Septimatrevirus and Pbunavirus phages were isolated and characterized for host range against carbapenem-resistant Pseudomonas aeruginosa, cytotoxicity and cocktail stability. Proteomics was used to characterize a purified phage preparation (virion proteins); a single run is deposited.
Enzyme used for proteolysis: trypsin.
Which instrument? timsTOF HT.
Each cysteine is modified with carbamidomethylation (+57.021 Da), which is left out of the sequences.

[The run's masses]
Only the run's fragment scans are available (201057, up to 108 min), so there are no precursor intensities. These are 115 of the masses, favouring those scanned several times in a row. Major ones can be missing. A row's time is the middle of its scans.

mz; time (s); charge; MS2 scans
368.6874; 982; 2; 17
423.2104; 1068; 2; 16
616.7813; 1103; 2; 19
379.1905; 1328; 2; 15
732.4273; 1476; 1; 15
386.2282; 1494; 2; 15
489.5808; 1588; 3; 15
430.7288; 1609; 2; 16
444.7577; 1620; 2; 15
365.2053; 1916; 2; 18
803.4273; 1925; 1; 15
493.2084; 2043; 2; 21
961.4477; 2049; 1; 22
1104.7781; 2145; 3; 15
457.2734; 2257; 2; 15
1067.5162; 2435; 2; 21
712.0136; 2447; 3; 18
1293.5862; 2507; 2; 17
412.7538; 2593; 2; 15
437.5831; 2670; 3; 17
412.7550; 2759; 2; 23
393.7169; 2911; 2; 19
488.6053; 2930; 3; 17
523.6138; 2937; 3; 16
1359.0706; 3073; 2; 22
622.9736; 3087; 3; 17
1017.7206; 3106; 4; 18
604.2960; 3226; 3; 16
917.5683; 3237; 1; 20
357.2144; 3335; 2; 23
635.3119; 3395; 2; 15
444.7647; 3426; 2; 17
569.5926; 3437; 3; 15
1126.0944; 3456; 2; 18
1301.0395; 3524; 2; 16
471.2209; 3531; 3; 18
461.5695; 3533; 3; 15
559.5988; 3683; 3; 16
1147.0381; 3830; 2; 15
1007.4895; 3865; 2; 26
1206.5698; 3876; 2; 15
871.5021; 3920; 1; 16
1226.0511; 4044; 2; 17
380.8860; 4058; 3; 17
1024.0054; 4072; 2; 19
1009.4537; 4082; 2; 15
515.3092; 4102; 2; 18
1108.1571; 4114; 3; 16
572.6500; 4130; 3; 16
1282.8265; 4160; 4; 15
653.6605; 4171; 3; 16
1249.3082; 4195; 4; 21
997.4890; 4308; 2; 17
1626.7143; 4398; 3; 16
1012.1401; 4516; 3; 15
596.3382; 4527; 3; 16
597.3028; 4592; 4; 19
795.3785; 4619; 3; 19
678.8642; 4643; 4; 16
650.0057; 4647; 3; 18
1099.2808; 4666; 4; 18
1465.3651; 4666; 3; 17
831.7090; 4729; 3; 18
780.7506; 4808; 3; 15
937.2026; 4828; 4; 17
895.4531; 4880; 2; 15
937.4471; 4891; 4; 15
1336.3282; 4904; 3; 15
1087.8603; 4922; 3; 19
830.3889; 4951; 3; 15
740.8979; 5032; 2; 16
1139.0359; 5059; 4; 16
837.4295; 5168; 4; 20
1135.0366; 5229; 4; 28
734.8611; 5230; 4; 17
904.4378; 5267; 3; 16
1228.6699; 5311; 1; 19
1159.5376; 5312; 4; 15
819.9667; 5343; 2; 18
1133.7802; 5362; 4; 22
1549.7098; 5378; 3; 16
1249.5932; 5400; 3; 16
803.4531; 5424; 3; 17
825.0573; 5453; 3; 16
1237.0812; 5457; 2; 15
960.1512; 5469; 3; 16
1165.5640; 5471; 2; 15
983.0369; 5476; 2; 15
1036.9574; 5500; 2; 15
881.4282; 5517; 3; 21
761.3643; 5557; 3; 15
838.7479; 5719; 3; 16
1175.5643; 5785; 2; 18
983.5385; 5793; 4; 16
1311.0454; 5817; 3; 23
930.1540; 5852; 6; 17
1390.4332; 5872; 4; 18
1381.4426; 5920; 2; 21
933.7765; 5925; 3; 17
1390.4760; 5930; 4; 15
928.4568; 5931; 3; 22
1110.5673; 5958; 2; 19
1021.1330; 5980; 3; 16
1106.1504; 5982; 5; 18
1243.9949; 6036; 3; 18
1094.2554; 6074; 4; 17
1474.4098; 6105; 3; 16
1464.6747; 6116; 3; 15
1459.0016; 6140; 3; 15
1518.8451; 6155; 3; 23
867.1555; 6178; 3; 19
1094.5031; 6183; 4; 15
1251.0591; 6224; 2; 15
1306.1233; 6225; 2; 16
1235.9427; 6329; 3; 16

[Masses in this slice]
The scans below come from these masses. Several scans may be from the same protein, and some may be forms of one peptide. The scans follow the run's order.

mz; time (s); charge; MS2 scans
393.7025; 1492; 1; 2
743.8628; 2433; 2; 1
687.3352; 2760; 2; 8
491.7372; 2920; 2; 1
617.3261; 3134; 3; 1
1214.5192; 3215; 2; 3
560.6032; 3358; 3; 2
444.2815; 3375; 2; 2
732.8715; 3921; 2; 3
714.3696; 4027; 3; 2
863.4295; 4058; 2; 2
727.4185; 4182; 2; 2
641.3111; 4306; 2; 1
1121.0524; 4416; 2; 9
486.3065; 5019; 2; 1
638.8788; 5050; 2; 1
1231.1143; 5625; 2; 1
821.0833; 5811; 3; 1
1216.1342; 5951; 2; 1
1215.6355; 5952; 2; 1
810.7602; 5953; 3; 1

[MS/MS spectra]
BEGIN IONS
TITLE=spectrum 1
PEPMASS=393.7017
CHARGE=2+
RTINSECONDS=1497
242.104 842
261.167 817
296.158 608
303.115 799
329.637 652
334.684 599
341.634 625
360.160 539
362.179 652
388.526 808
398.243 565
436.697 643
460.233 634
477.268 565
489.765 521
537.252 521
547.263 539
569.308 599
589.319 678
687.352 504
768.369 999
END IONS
Interpreted peaks: none made
Sequences that fit: unassigned

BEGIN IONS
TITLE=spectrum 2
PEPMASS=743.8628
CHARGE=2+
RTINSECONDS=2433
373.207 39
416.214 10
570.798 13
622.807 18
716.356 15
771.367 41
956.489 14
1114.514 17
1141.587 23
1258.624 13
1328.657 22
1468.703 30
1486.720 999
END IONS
Interpreted peaks: {"y3": 373.207, "y6": 771.367, "y8": 956.489, "y12": 1328.657, "b8": 716.356, "b11": 1114.514, "precursor": 1486.720}
Sequences that fit:
1. ASADVSGKPWDPEK - fairly high

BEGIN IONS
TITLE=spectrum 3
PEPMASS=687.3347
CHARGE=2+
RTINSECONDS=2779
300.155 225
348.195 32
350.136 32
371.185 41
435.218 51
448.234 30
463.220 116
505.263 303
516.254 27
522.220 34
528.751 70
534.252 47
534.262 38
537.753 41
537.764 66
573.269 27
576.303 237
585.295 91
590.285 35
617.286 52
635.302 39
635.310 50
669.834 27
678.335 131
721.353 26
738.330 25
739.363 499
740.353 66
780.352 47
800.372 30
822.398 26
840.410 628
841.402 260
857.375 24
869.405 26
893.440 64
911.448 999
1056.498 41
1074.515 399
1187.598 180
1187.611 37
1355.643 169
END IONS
Interpreted peaks: {"y4": 448.234, "y5": 505.263, "y6": 576.303, "y7": 739.363, "y8": 840.410, "y9": 911.448, "y10": 1074.515, "y10++": 537.753, "y11": 1187.598, "b3": 300.155, "b4": 463.220, "b5": 534.252, "b6": 635.302, "b8": 869.405, "y7-H2O": 721.353, "y8-H2O": 822.398, "y9-H2O": 893.440, "y10-H2O": 1056.498, "y10-H2O++": 528.751, "y11-H2O++": 585.295, "b5-H2O": 516.254, "b6-H2O": 617.286, "b7-H2O": 780.352, "precursor-H2O++": 678.335, "internal LYA": 348.195}
Sequences that fit:
1. GELYATYAGETAK - high

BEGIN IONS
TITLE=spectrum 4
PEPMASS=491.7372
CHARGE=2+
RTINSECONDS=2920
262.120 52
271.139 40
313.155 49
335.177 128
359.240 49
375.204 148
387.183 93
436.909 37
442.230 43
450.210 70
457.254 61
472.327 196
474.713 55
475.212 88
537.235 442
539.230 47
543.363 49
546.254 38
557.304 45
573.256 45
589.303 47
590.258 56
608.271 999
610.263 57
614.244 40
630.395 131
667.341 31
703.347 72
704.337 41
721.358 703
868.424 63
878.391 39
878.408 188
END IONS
Interpreted peaks: {"y3": 335.177, "y4": 450.210, "y5": 537.235, "y6": 608.271, "y7": 721.358, "y8": 868.424, "b2": 262.120, "b3": 375.204, "y6-H2O": 590.258, "y7-H2O": 703.347, "y7-NH3": 704.337}
Sequences that fit:
1. NFLASDMGK - high

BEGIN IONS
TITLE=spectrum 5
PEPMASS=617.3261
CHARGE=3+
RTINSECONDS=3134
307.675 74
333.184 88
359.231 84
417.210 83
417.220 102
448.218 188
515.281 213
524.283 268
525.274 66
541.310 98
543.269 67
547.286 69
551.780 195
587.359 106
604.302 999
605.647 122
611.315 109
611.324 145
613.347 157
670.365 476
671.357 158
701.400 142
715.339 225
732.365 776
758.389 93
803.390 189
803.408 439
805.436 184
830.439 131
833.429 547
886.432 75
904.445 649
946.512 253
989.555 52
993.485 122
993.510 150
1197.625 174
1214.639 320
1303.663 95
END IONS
Interpreted peaks: {"y3": 333.184, "y4": 448.218, "y5": 547.286, "y6": 604.302, "y7": 732.365, "y8": 803.408, "y9": 904.445, "b6": 613.347, "b7": 670.365, "b8": 833.429, "b8++": 417.220, "b9": 946.512, "b10++": 524.283, "b13": 1303.663, "y7-NH3": 715.339, "y9-H2O": 886.432, "y16-NH3++": 803.390, "b5-NH3": 525.274, "b10-H2O++": 515.281, "a8": 805.436, "precursor-H2O+++": 611.315}
Sequences that fit:
1. RAQSVAGYLTAQGVDGTR - high

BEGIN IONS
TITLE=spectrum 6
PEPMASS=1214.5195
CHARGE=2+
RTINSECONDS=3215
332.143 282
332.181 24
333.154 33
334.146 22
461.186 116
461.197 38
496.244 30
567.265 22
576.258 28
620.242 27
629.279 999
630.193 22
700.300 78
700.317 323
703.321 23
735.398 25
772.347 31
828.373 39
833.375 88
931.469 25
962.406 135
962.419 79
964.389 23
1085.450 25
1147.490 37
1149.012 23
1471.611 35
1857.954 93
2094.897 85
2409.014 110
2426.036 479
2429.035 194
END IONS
Interpreted peaks: none made
Sequences that fit: no peptide assigned

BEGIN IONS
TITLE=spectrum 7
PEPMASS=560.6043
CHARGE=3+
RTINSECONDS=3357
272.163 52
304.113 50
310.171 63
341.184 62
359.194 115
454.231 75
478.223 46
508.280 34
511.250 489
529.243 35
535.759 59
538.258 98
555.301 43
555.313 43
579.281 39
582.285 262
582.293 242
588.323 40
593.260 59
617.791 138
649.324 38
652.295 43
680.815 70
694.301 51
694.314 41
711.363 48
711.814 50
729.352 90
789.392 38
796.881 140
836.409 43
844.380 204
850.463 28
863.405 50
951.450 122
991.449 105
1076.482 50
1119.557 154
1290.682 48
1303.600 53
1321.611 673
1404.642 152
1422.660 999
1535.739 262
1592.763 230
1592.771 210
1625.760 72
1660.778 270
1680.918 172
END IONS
Interpreted peaks: {"y2": 310.171, "y4": 454.231, "y5": 511.250, "y6": 582.285, "y7": 729.352, "y8": 844.380, "y9": 991.449, "y10": 1119.557, "y11++": 617.791, "y12": 1321.611, "y13": 1422.660, "y14": 1535.739, "y15": 1592.763, "y15++": 796.881, "b4": 359.194, "b8": 836.409, "b9": 951.450, "y12-H2O": 1303.600, "y12-H2O++": 652.295, "y13-H2O": 1404.642, "b4-H2O": 341.184, "internal GLT": 272.163, "internal TSD": 304.113}
Sequences that fit:
1. SGLTSDKFDFAGGSYK - high

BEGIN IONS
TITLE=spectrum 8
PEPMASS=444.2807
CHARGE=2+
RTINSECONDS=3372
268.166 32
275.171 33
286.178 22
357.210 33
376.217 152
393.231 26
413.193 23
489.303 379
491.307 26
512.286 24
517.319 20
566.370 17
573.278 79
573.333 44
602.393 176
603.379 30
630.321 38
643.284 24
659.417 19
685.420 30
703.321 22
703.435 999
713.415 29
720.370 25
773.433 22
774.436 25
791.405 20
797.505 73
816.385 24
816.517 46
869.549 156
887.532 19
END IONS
Interpreted peaks: {"y3": 275.171, "y4": 376.217, "y5": 489.303, "y6": 602.393, "y7": 703.435, "y8": 816.517, "b3": 286.178, "y7-H2O": 685.420, "b3-H2O": 268.166}
Sequences that fit:
1. ALTLLTGAK - high

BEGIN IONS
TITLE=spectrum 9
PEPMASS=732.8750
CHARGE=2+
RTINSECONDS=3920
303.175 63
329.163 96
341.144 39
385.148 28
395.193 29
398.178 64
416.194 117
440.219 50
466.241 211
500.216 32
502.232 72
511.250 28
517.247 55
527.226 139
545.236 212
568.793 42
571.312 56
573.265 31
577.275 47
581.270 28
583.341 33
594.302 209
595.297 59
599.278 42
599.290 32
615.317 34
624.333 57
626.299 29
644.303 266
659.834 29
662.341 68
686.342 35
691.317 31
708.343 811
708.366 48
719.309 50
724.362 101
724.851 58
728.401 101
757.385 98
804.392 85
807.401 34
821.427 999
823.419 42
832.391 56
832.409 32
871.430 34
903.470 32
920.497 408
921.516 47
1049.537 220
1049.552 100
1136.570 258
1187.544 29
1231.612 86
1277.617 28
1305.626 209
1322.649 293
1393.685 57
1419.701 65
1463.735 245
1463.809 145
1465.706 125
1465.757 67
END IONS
Interpreted peaks: {"y2": 303.175, "y3": 466.241, "y4": 594.302, "y5": 708.343, "y6": 821.427, "y7": 920.497, "y8": 1049.537, "y9": 1136.570, "y9++": 568.793, "y10": 1322.649, "y11": 1393.685, "b3": 329.163, "b4": 416.194, "b5": 545.236, "b6": 644.303, "b7": 757.385, "b8": 871.430, "y4-NH3": 577.275, "y5-NH3": 691.317, "y7-NH3": 903.470, "y10-NH3": 1305.626, "b4-H2O": 398.178, "b5-H2O": 527.226, "b6-H2O": 626.299, "internal WSEV": 502.232}
Sequences that fit:
1. AAWSEVLNQYQR - fairly high

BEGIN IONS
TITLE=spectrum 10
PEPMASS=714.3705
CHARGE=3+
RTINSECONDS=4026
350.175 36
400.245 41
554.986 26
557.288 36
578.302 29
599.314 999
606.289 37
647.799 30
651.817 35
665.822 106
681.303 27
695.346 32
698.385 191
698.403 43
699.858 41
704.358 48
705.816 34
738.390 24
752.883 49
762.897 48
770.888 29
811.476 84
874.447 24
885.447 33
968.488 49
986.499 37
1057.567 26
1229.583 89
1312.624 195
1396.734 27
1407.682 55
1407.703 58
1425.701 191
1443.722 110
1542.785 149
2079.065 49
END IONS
Interpreted peaks: {"y5": 599.314, "y6": 698.385, "y7": 811.476, "y11++": 578.302, "y14++": 752.883, "b7": 738.390, "b8": 885.447, "b9": 986.499, "b12": 1229.583, "b13++": 665.822, "b14": 1443.722, "b15": 1542.785, "b9-H2O": 968.488, "b12-H2O++": 606.289, "b13-H2O": 1312.624, "b14-H2O": 1425.701, "b15-H2O++": 762.897}
Sequences that fit:
1. SAVEHLTFTAN(+0.98)GTLVPPTER - fairly high

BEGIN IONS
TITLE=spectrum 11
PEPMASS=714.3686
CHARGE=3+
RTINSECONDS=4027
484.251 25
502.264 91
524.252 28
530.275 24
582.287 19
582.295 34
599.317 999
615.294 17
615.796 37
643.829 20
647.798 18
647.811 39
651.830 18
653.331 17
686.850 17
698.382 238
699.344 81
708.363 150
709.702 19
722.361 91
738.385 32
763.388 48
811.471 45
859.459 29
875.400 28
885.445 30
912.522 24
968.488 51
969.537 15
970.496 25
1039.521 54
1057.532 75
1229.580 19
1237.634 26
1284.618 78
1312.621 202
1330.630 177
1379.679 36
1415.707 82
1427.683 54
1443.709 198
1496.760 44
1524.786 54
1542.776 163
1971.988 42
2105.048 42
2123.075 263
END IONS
Same precursor as scan 10 and at about the same time. The peaks in common include scan 10's b7, b8, b12, b14, b15, y5, y6 and y7.
Interpreted peaks: {"y4": 502.264, "y5": 599.317, "y6": 698.382, "y7": 811.471, "y8": 912.522, "y9": 969.537, "b5": 524.252, "b7": 738.385, "b8": 885.445, "b10": 1057.532, "b12": 1229.580, "b12++": 615.294, "b13": 1330.630, "b14": 1443.709, "b14++": 722.361, "b15": 1542.776, "y4-H2O": 484.251, "y5-NH3": 582.287, "b9-H2O": 968.488, "b10-H2O": 1039.521, "b13-H2O": 1312.621, "b15-H2O": 1524.786, "b15-NH3++": 763.388, "precursor-H2O+++": 708.363}
Sequences that fit:
1. SAVEHLTFTAN(+0.98)GTLVPPTER - high

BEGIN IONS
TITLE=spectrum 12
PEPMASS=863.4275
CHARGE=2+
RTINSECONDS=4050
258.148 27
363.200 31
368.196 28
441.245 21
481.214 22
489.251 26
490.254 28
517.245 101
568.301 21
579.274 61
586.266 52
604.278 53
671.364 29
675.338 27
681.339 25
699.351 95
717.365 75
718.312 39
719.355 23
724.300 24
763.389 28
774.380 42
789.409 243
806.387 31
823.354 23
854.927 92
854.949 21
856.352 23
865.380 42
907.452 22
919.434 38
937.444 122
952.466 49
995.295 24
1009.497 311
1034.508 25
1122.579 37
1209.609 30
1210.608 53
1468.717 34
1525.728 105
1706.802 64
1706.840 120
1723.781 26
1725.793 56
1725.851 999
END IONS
Interpreted peaks: {"y3": 363.200, "y5": 579.274, "y7": 789.409, "y8": 952.466, "y9": 1009.497, "y10": 1122.579, "y11": 1209.609, "y13++": 699.351, "y14": 1468.717, "y15": 1525.728, "b3": 258.148, "b6": 517.245, "b7": 604.278, "b8": 717.365, "b9": 774.380, "b10": 937.444, "b11": 1034.508, "y6-NH3": 675.338, "b5-H2O": 368.196, "b7-H2O": 586.266, "b10-H2O": 919.434, "a6": 489.251, "precursor-NH3++": 854.927, "precursor": 1725.851}
Sequences that fit:
1. SLGAGMSIGYPISETSR - high

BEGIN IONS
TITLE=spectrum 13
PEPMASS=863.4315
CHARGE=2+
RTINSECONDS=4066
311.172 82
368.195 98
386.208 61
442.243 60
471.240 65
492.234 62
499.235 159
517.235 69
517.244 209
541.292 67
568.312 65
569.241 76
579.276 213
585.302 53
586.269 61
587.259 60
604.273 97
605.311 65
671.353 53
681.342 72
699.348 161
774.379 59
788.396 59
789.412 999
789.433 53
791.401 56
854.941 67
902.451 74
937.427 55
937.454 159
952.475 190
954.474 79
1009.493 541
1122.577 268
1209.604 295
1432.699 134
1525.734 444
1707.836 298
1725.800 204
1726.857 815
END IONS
Same precursor as scan 12 and at about the same time. Shared peaks include scan 12's y5, y7, y8, y9, y10, y11, y13++ and y15.
Interpreted peaks: {"y4": 492.234, "y5": 579.276, "y7": 789.412, "y8": 952.475, "y9": 1009.493, "y10": 1122.577, "y11": 1209.604, "y11++": 605.311, "y13++": 699.348, "y15": 1525.734, "b5": 386.208, "b6": 517.244, "b7": 604.273, "b9": 774.379, "b10": 937.454, "b4-H2O": 311.172, "b5-H2O": 368.195, "b6-H2O": 499.235, "b7-H2O": 586.269}
Sequences that fit:
1. SLGAGMSIGYPISETSR - high

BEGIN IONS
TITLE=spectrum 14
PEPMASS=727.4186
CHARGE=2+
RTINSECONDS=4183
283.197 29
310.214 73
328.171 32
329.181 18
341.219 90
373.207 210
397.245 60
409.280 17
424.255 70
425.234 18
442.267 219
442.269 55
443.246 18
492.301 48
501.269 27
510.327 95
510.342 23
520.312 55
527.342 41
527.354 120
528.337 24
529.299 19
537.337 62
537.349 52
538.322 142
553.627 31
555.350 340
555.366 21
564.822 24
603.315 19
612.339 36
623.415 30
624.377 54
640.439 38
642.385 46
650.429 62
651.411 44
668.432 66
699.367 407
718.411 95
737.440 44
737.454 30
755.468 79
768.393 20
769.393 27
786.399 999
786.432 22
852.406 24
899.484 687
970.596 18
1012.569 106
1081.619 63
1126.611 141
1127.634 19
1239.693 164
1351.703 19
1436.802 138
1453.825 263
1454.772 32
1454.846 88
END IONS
Interpreted peaks: {"y3": 373.207, "y4": 501.269, "y6": 699.367, "y7": 786.399, "y8": 899.484, "y9": 1012.569, "y10": 1126.611, "y11": 1239.693, "b4": 442.267, "b5": 555.350, "b6": 668.432, "b7": 755.468, "b10": 1081.619, "y7-H2O": 768.393, "b3-H2O": 310.214, "b4-H2O": 424.255, "b4-NH3": 425.234, "b5-H2O": 537.337, "b5-NH3": 538.322, "b6-H2O": 650.429, "b6-NH3": 651.411, "b7-H2O": 737.454, "a5": 527.354, "a6": 640.439, "precursor-H2O++": 718.411, "precursor": 1453.825, "internal TLN": 329.181, "internal LNL": 341.219}
Sequences that fit:
1. LTLNLISPTQPEK - high

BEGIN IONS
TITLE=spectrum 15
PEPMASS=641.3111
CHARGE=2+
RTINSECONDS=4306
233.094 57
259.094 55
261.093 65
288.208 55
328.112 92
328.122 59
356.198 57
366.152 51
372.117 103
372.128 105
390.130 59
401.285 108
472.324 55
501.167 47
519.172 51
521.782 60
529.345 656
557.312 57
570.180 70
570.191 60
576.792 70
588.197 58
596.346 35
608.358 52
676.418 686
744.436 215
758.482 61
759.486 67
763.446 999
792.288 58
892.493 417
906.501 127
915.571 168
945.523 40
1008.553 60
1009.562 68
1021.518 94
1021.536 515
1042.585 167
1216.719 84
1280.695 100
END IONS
Interpreted peaks: {"y2": 288.208, "y3": 401.285, "y4": 472.324, "y5": 529.345, "y6": 676.418, "y7": 763.446, "y8": 892.493, "y9": 1021.536, "y10++": 576.792, "b2": 261.093, "b3": 390.130, "b4": 519.172, "b3-H2O": 372.128, "b4-H2O": 501.167, "b5-H2O": 588.197, "b7-H2O": 792.288, "a2": 233.094, "internal EE": 259.094}
Sequences that fit:
1. EMEESFGALLR - high

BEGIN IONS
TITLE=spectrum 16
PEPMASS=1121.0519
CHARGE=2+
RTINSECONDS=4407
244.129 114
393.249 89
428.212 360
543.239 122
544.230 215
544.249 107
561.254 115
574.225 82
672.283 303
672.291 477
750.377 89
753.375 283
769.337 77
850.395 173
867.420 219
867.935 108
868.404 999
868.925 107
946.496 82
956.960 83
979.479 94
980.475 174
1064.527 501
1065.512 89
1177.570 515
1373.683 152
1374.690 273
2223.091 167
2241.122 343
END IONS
Interpreted peaks: {"y2": 244.129, "y4": 428.212, "y5": 543.239, "y7": 753.375, "y9": 979.479, "y11": 1177.570, "y13": 1373.683, "b5": 544.230, "b6": 672.283, "b7": 769.337, "b8": 868.404, "b10": 1064.527, "b8-H2O": 850.395, "internal PVPV": 393.249}
Sequences that fit:
1. EVDEAQPVPVPTPEPLDPSPQ - high

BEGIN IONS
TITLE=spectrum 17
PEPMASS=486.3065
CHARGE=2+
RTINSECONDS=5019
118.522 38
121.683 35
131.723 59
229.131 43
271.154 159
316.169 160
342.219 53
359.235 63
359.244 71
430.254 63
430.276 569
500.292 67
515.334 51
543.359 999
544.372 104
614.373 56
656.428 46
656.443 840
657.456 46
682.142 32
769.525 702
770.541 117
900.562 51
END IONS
Interpreted peaks: {"y3": 359.244, "y4": 430.276, "y5": 543.359, "y6": 656.443, "y7": 769.525, "y8": 900.562, "b3": 316.169, "y2-NH3": 229.131}
Sequences that fit:
1. AMLLLALAR - high

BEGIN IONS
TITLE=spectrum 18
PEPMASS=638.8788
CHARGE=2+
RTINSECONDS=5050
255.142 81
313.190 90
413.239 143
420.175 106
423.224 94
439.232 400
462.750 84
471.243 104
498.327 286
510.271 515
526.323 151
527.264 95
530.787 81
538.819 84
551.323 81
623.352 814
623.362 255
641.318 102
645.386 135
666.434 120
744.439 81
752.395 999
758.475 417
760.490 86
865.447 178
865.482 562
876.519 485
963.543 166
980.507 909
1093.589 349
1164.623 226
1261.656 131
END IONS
Interpreted peaks: none made
Sequences that fit: unknown
Part of the spectrum fits: LALDLEIATYR [z=2] - b4 413.239, y3 439.232, y4 510.271, b5 526.323, y5 623.352, y6 752.395, y7 865.482, y8 980.507, y9 1093.589, y10 1164.623

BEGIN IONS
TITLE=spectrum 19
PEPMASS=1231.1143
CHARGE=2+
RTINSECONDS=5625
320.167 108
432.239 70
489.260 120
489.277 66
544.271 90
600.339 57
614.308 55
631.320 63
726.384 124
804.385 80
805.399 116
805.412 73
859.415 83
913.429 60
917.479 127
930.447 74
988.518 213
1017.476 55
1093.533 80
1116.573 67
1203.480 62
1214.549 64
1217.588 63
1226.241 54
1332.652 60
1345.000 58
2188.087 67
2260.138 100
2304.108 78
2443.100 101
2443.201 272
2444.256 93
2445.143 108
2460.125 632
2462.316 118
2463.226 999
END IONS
Interpreted peaks: {"y4": 432.239, "y5": 489.260, "y7": 804.385, "y8": 917.479, "y9": 988.518, "y10": 1116.573, "y23": 2260.138, "b6": 544.271, "b9": 859.415, "b10": 930.447, "b11": 1017.476, "b13": 1217.588, "y12-NH3++": 614.308, "b8-H2O": 726.384, "b10-NH3": 913.429}
Sequences that fit:
1. SNASLASLDASLSGAQALWEGIDGK - high

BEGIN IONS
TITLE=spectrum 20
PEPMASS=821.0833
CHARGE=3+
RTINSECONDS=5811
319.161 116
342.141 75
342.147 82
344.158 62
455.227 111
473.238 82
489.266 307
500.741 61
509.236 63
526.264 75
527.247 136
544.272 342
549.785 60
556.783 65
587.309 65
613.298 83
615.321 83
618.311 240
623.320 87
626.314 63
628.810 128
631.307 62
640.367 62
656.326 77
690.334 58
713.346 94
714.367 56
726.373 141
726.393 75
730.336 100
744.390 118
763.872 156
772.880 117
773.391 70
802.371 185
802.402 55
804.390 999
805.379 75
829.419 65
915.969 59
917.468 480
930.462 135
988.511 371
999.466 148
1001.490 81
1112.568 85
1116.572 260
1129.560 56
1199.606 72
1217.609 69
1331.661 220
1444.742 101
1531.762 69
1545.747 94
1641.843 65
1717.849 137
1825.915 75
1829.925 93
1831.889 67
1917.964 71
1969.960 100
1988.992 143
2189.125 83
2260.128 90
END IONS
The same neutral mass as scan 19, at another charge, but 3 min later. The peaks in common include scan 19's b10, b13, y5, y7, y8, y9, y10 and y23.
Interpreted peaks: {"y3": 319.161, "y5": 489.266, "y6": 618.311, "y7": 804.390, "y8": 917.468, "y9": 988.511, "y10": 1116.572, "y13": 1331.661, "y14": 1444.742, "y15": 1531.762, "y17": 1717.849, "y18++": 915.969, "y19": 1917.964, "y20": 1988.992, "y22": 2189.125, "y23": 2260.128, "b5": 473.238, "b6": 544.272, "b7": 631.307, "b8": 744.390, "b10": 930.462, "b13": 1217.609, "y10-H2O++": 549.785, "y14-NH3++": 714.367, "b4-H2O": 342.141, "b5-H2O": 455.227, "b6-H2O": 526.264, "b6-NH3": 527.247, "b7-H2O": 613.298, "b8-H2O": 726.373, "b11-H2O": 999.466, "b12-H2O": 1112.568, "b13-H2O": 1199.606, "b19-H2O": 1825.915, "internal SGAQ": 344.158}
Sequences that fit:
1. SNASLASLDASLSGAQALWEGIDGK - high

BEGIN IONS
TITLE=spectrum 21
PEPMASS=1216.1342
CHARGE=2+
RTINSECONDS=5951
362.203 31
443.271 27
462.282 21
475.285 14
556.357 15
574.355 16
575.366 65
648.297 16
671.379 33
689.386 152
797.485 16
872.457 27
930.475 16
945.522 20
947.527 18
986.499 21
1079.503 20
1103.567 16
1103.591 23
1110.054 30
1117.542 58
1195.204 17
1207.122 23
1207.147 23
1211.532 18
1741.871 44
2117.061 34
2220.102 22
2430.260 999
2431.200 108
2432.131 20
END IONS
Interpreted peaks: {"y3": 362.203, "y4": 475.285, "y8": 945.522, "y10": 1103.591, "y16": 1741.871, "y19": 2117.061, "b5": 574.355, "b6": 689.386, "b10": 1117.542, "b4-H2O": 443.271, "b5-H2O": 556.357, "b6-H2O": 671.379, "precursor-NH3++": 1207.122, "precursor": 2430.260}
Sequences that fit:
1. VLTFLDPESDPLGTGWNIIQSK via the M+1 peak - fairly high

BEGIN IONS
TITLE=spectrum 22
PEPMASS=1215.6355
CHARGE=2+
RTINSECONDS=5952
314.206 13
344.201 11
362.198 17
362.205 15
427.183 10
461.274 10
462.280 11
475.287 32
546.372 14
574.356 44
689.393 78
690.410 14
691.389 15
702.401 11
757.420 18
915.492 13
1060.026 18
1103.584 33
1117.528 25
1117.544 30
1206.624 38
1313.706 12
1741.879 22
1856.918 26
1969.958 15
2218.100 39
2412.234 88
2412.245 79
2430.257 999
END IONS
Interpreted peaks: {"y3": 362.205, "y4": 475.287, "y6": 702.401, "y10": 1103.584, "y12": 1313.706, "y16": 1741.879, "y17": 1856.918, "y18": 1969.958, "y20": 2218.100, "b3": 314.206, "b4": 461.274, "b5": 574.356, "b6": 689.393, "b8": 915.492, "b10": 1117.544, "precursor-H2O++": 1206.624, "precursor": 2430.257}
Sequences that fit:
1. VLTFLDPESDPLGTGWNIIQSK - high

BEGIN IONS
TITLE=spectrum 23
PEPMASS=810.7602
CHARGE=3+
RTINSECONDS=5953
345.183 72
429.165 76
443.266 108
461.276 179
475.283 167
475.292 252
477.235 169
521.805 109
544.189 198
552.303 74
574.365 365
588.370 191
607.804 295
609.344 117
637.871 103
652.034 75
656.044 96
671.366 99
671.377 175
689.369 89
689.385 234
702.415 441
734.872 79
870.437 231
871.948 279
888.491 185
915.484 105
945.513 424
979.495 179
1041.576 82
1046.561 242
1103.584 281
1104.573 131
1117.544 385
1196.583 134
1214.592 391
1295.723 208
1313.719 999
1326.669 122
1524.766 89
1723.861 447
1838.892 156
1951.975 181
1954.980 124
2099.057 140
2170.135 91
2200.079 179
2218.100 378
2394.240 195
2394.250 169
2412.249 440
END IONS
The same neutral mass as scan 22, at another charge and at about the same time. The peaks in common include that scan's b6, b8, b10, y4, y6, y10, y12 and y20.
Interpreted peaks: {"y4": 475.292, "y5": 588.370, "y6": 702.415, "y7": 888.491, "y8": 945.513, "y9": 1046.561, "y10": 1103.584, "y12": 1313.719, "y20": 2218.100, "b4": 461.276, "b5": 574.365, "b6": 689.385, "b8": 915.484, "b10": 1117.544, "b11": 1214.592, "y12-H2O": 1295.723, "y16-H2O": 1723.861, "y17-H2O": 1838.892, "y18-H2O": 1951.975, "y19-H2O": 2099.057, "y20-H2O": 2200.079, "b4-H2O": 443.266, "b6-H2O": 671.377, "b11-H2O": 1196.583, "b15-H2O": 1524.766, "internal TFLD": 477.235}
Sequences that fit:
1. VLTFLDPESDPLGTGWNIIQSK - high

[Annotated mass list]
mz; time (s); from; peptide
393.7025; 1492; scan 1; unlabelled
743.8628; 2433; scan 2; ASADVSGKPWDPEK
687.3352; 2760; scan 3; GELYATYAGETAK
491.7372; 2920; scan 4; NFLASDMGK
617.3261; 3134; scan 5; RAQSVAGYLTAQGVDGTR
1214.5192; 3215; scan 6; unlabelled
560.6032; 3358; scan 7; SGLTSDKFDFAGGSYK
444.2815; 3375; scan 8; ALTLLTGAK
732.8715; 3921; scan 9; AAWSEVLNQYQR
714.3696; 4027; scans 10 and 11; SAVEHLTFTAN(+0.98)GTLVPPTER
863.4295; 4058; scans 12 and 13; SLGAGMSIGYPISETSR
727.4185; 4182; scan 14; LTLNLISPTQPEK
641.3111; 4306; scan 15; EMEESFGALLR
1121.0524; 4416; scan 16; EVDEAQPVPVPTPEPLDPSPQ
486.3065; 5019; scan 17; AMLLLALAR
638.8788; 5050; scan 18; unlabelled
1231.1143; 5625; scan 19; SNASLASLDASLSGAQALWEGIDGK
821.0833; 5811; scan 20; SNASLASLDASLSGAQALWEGIDGK
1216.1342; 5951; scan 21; VLTFLDPESDPLGTGWNIIQSK via the M+1 peak
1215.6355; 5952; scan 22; VLTFLDPESDPLGTGWNIIQSK
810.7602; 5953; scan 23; VLTFLDPESDPLGTGWNIIQSK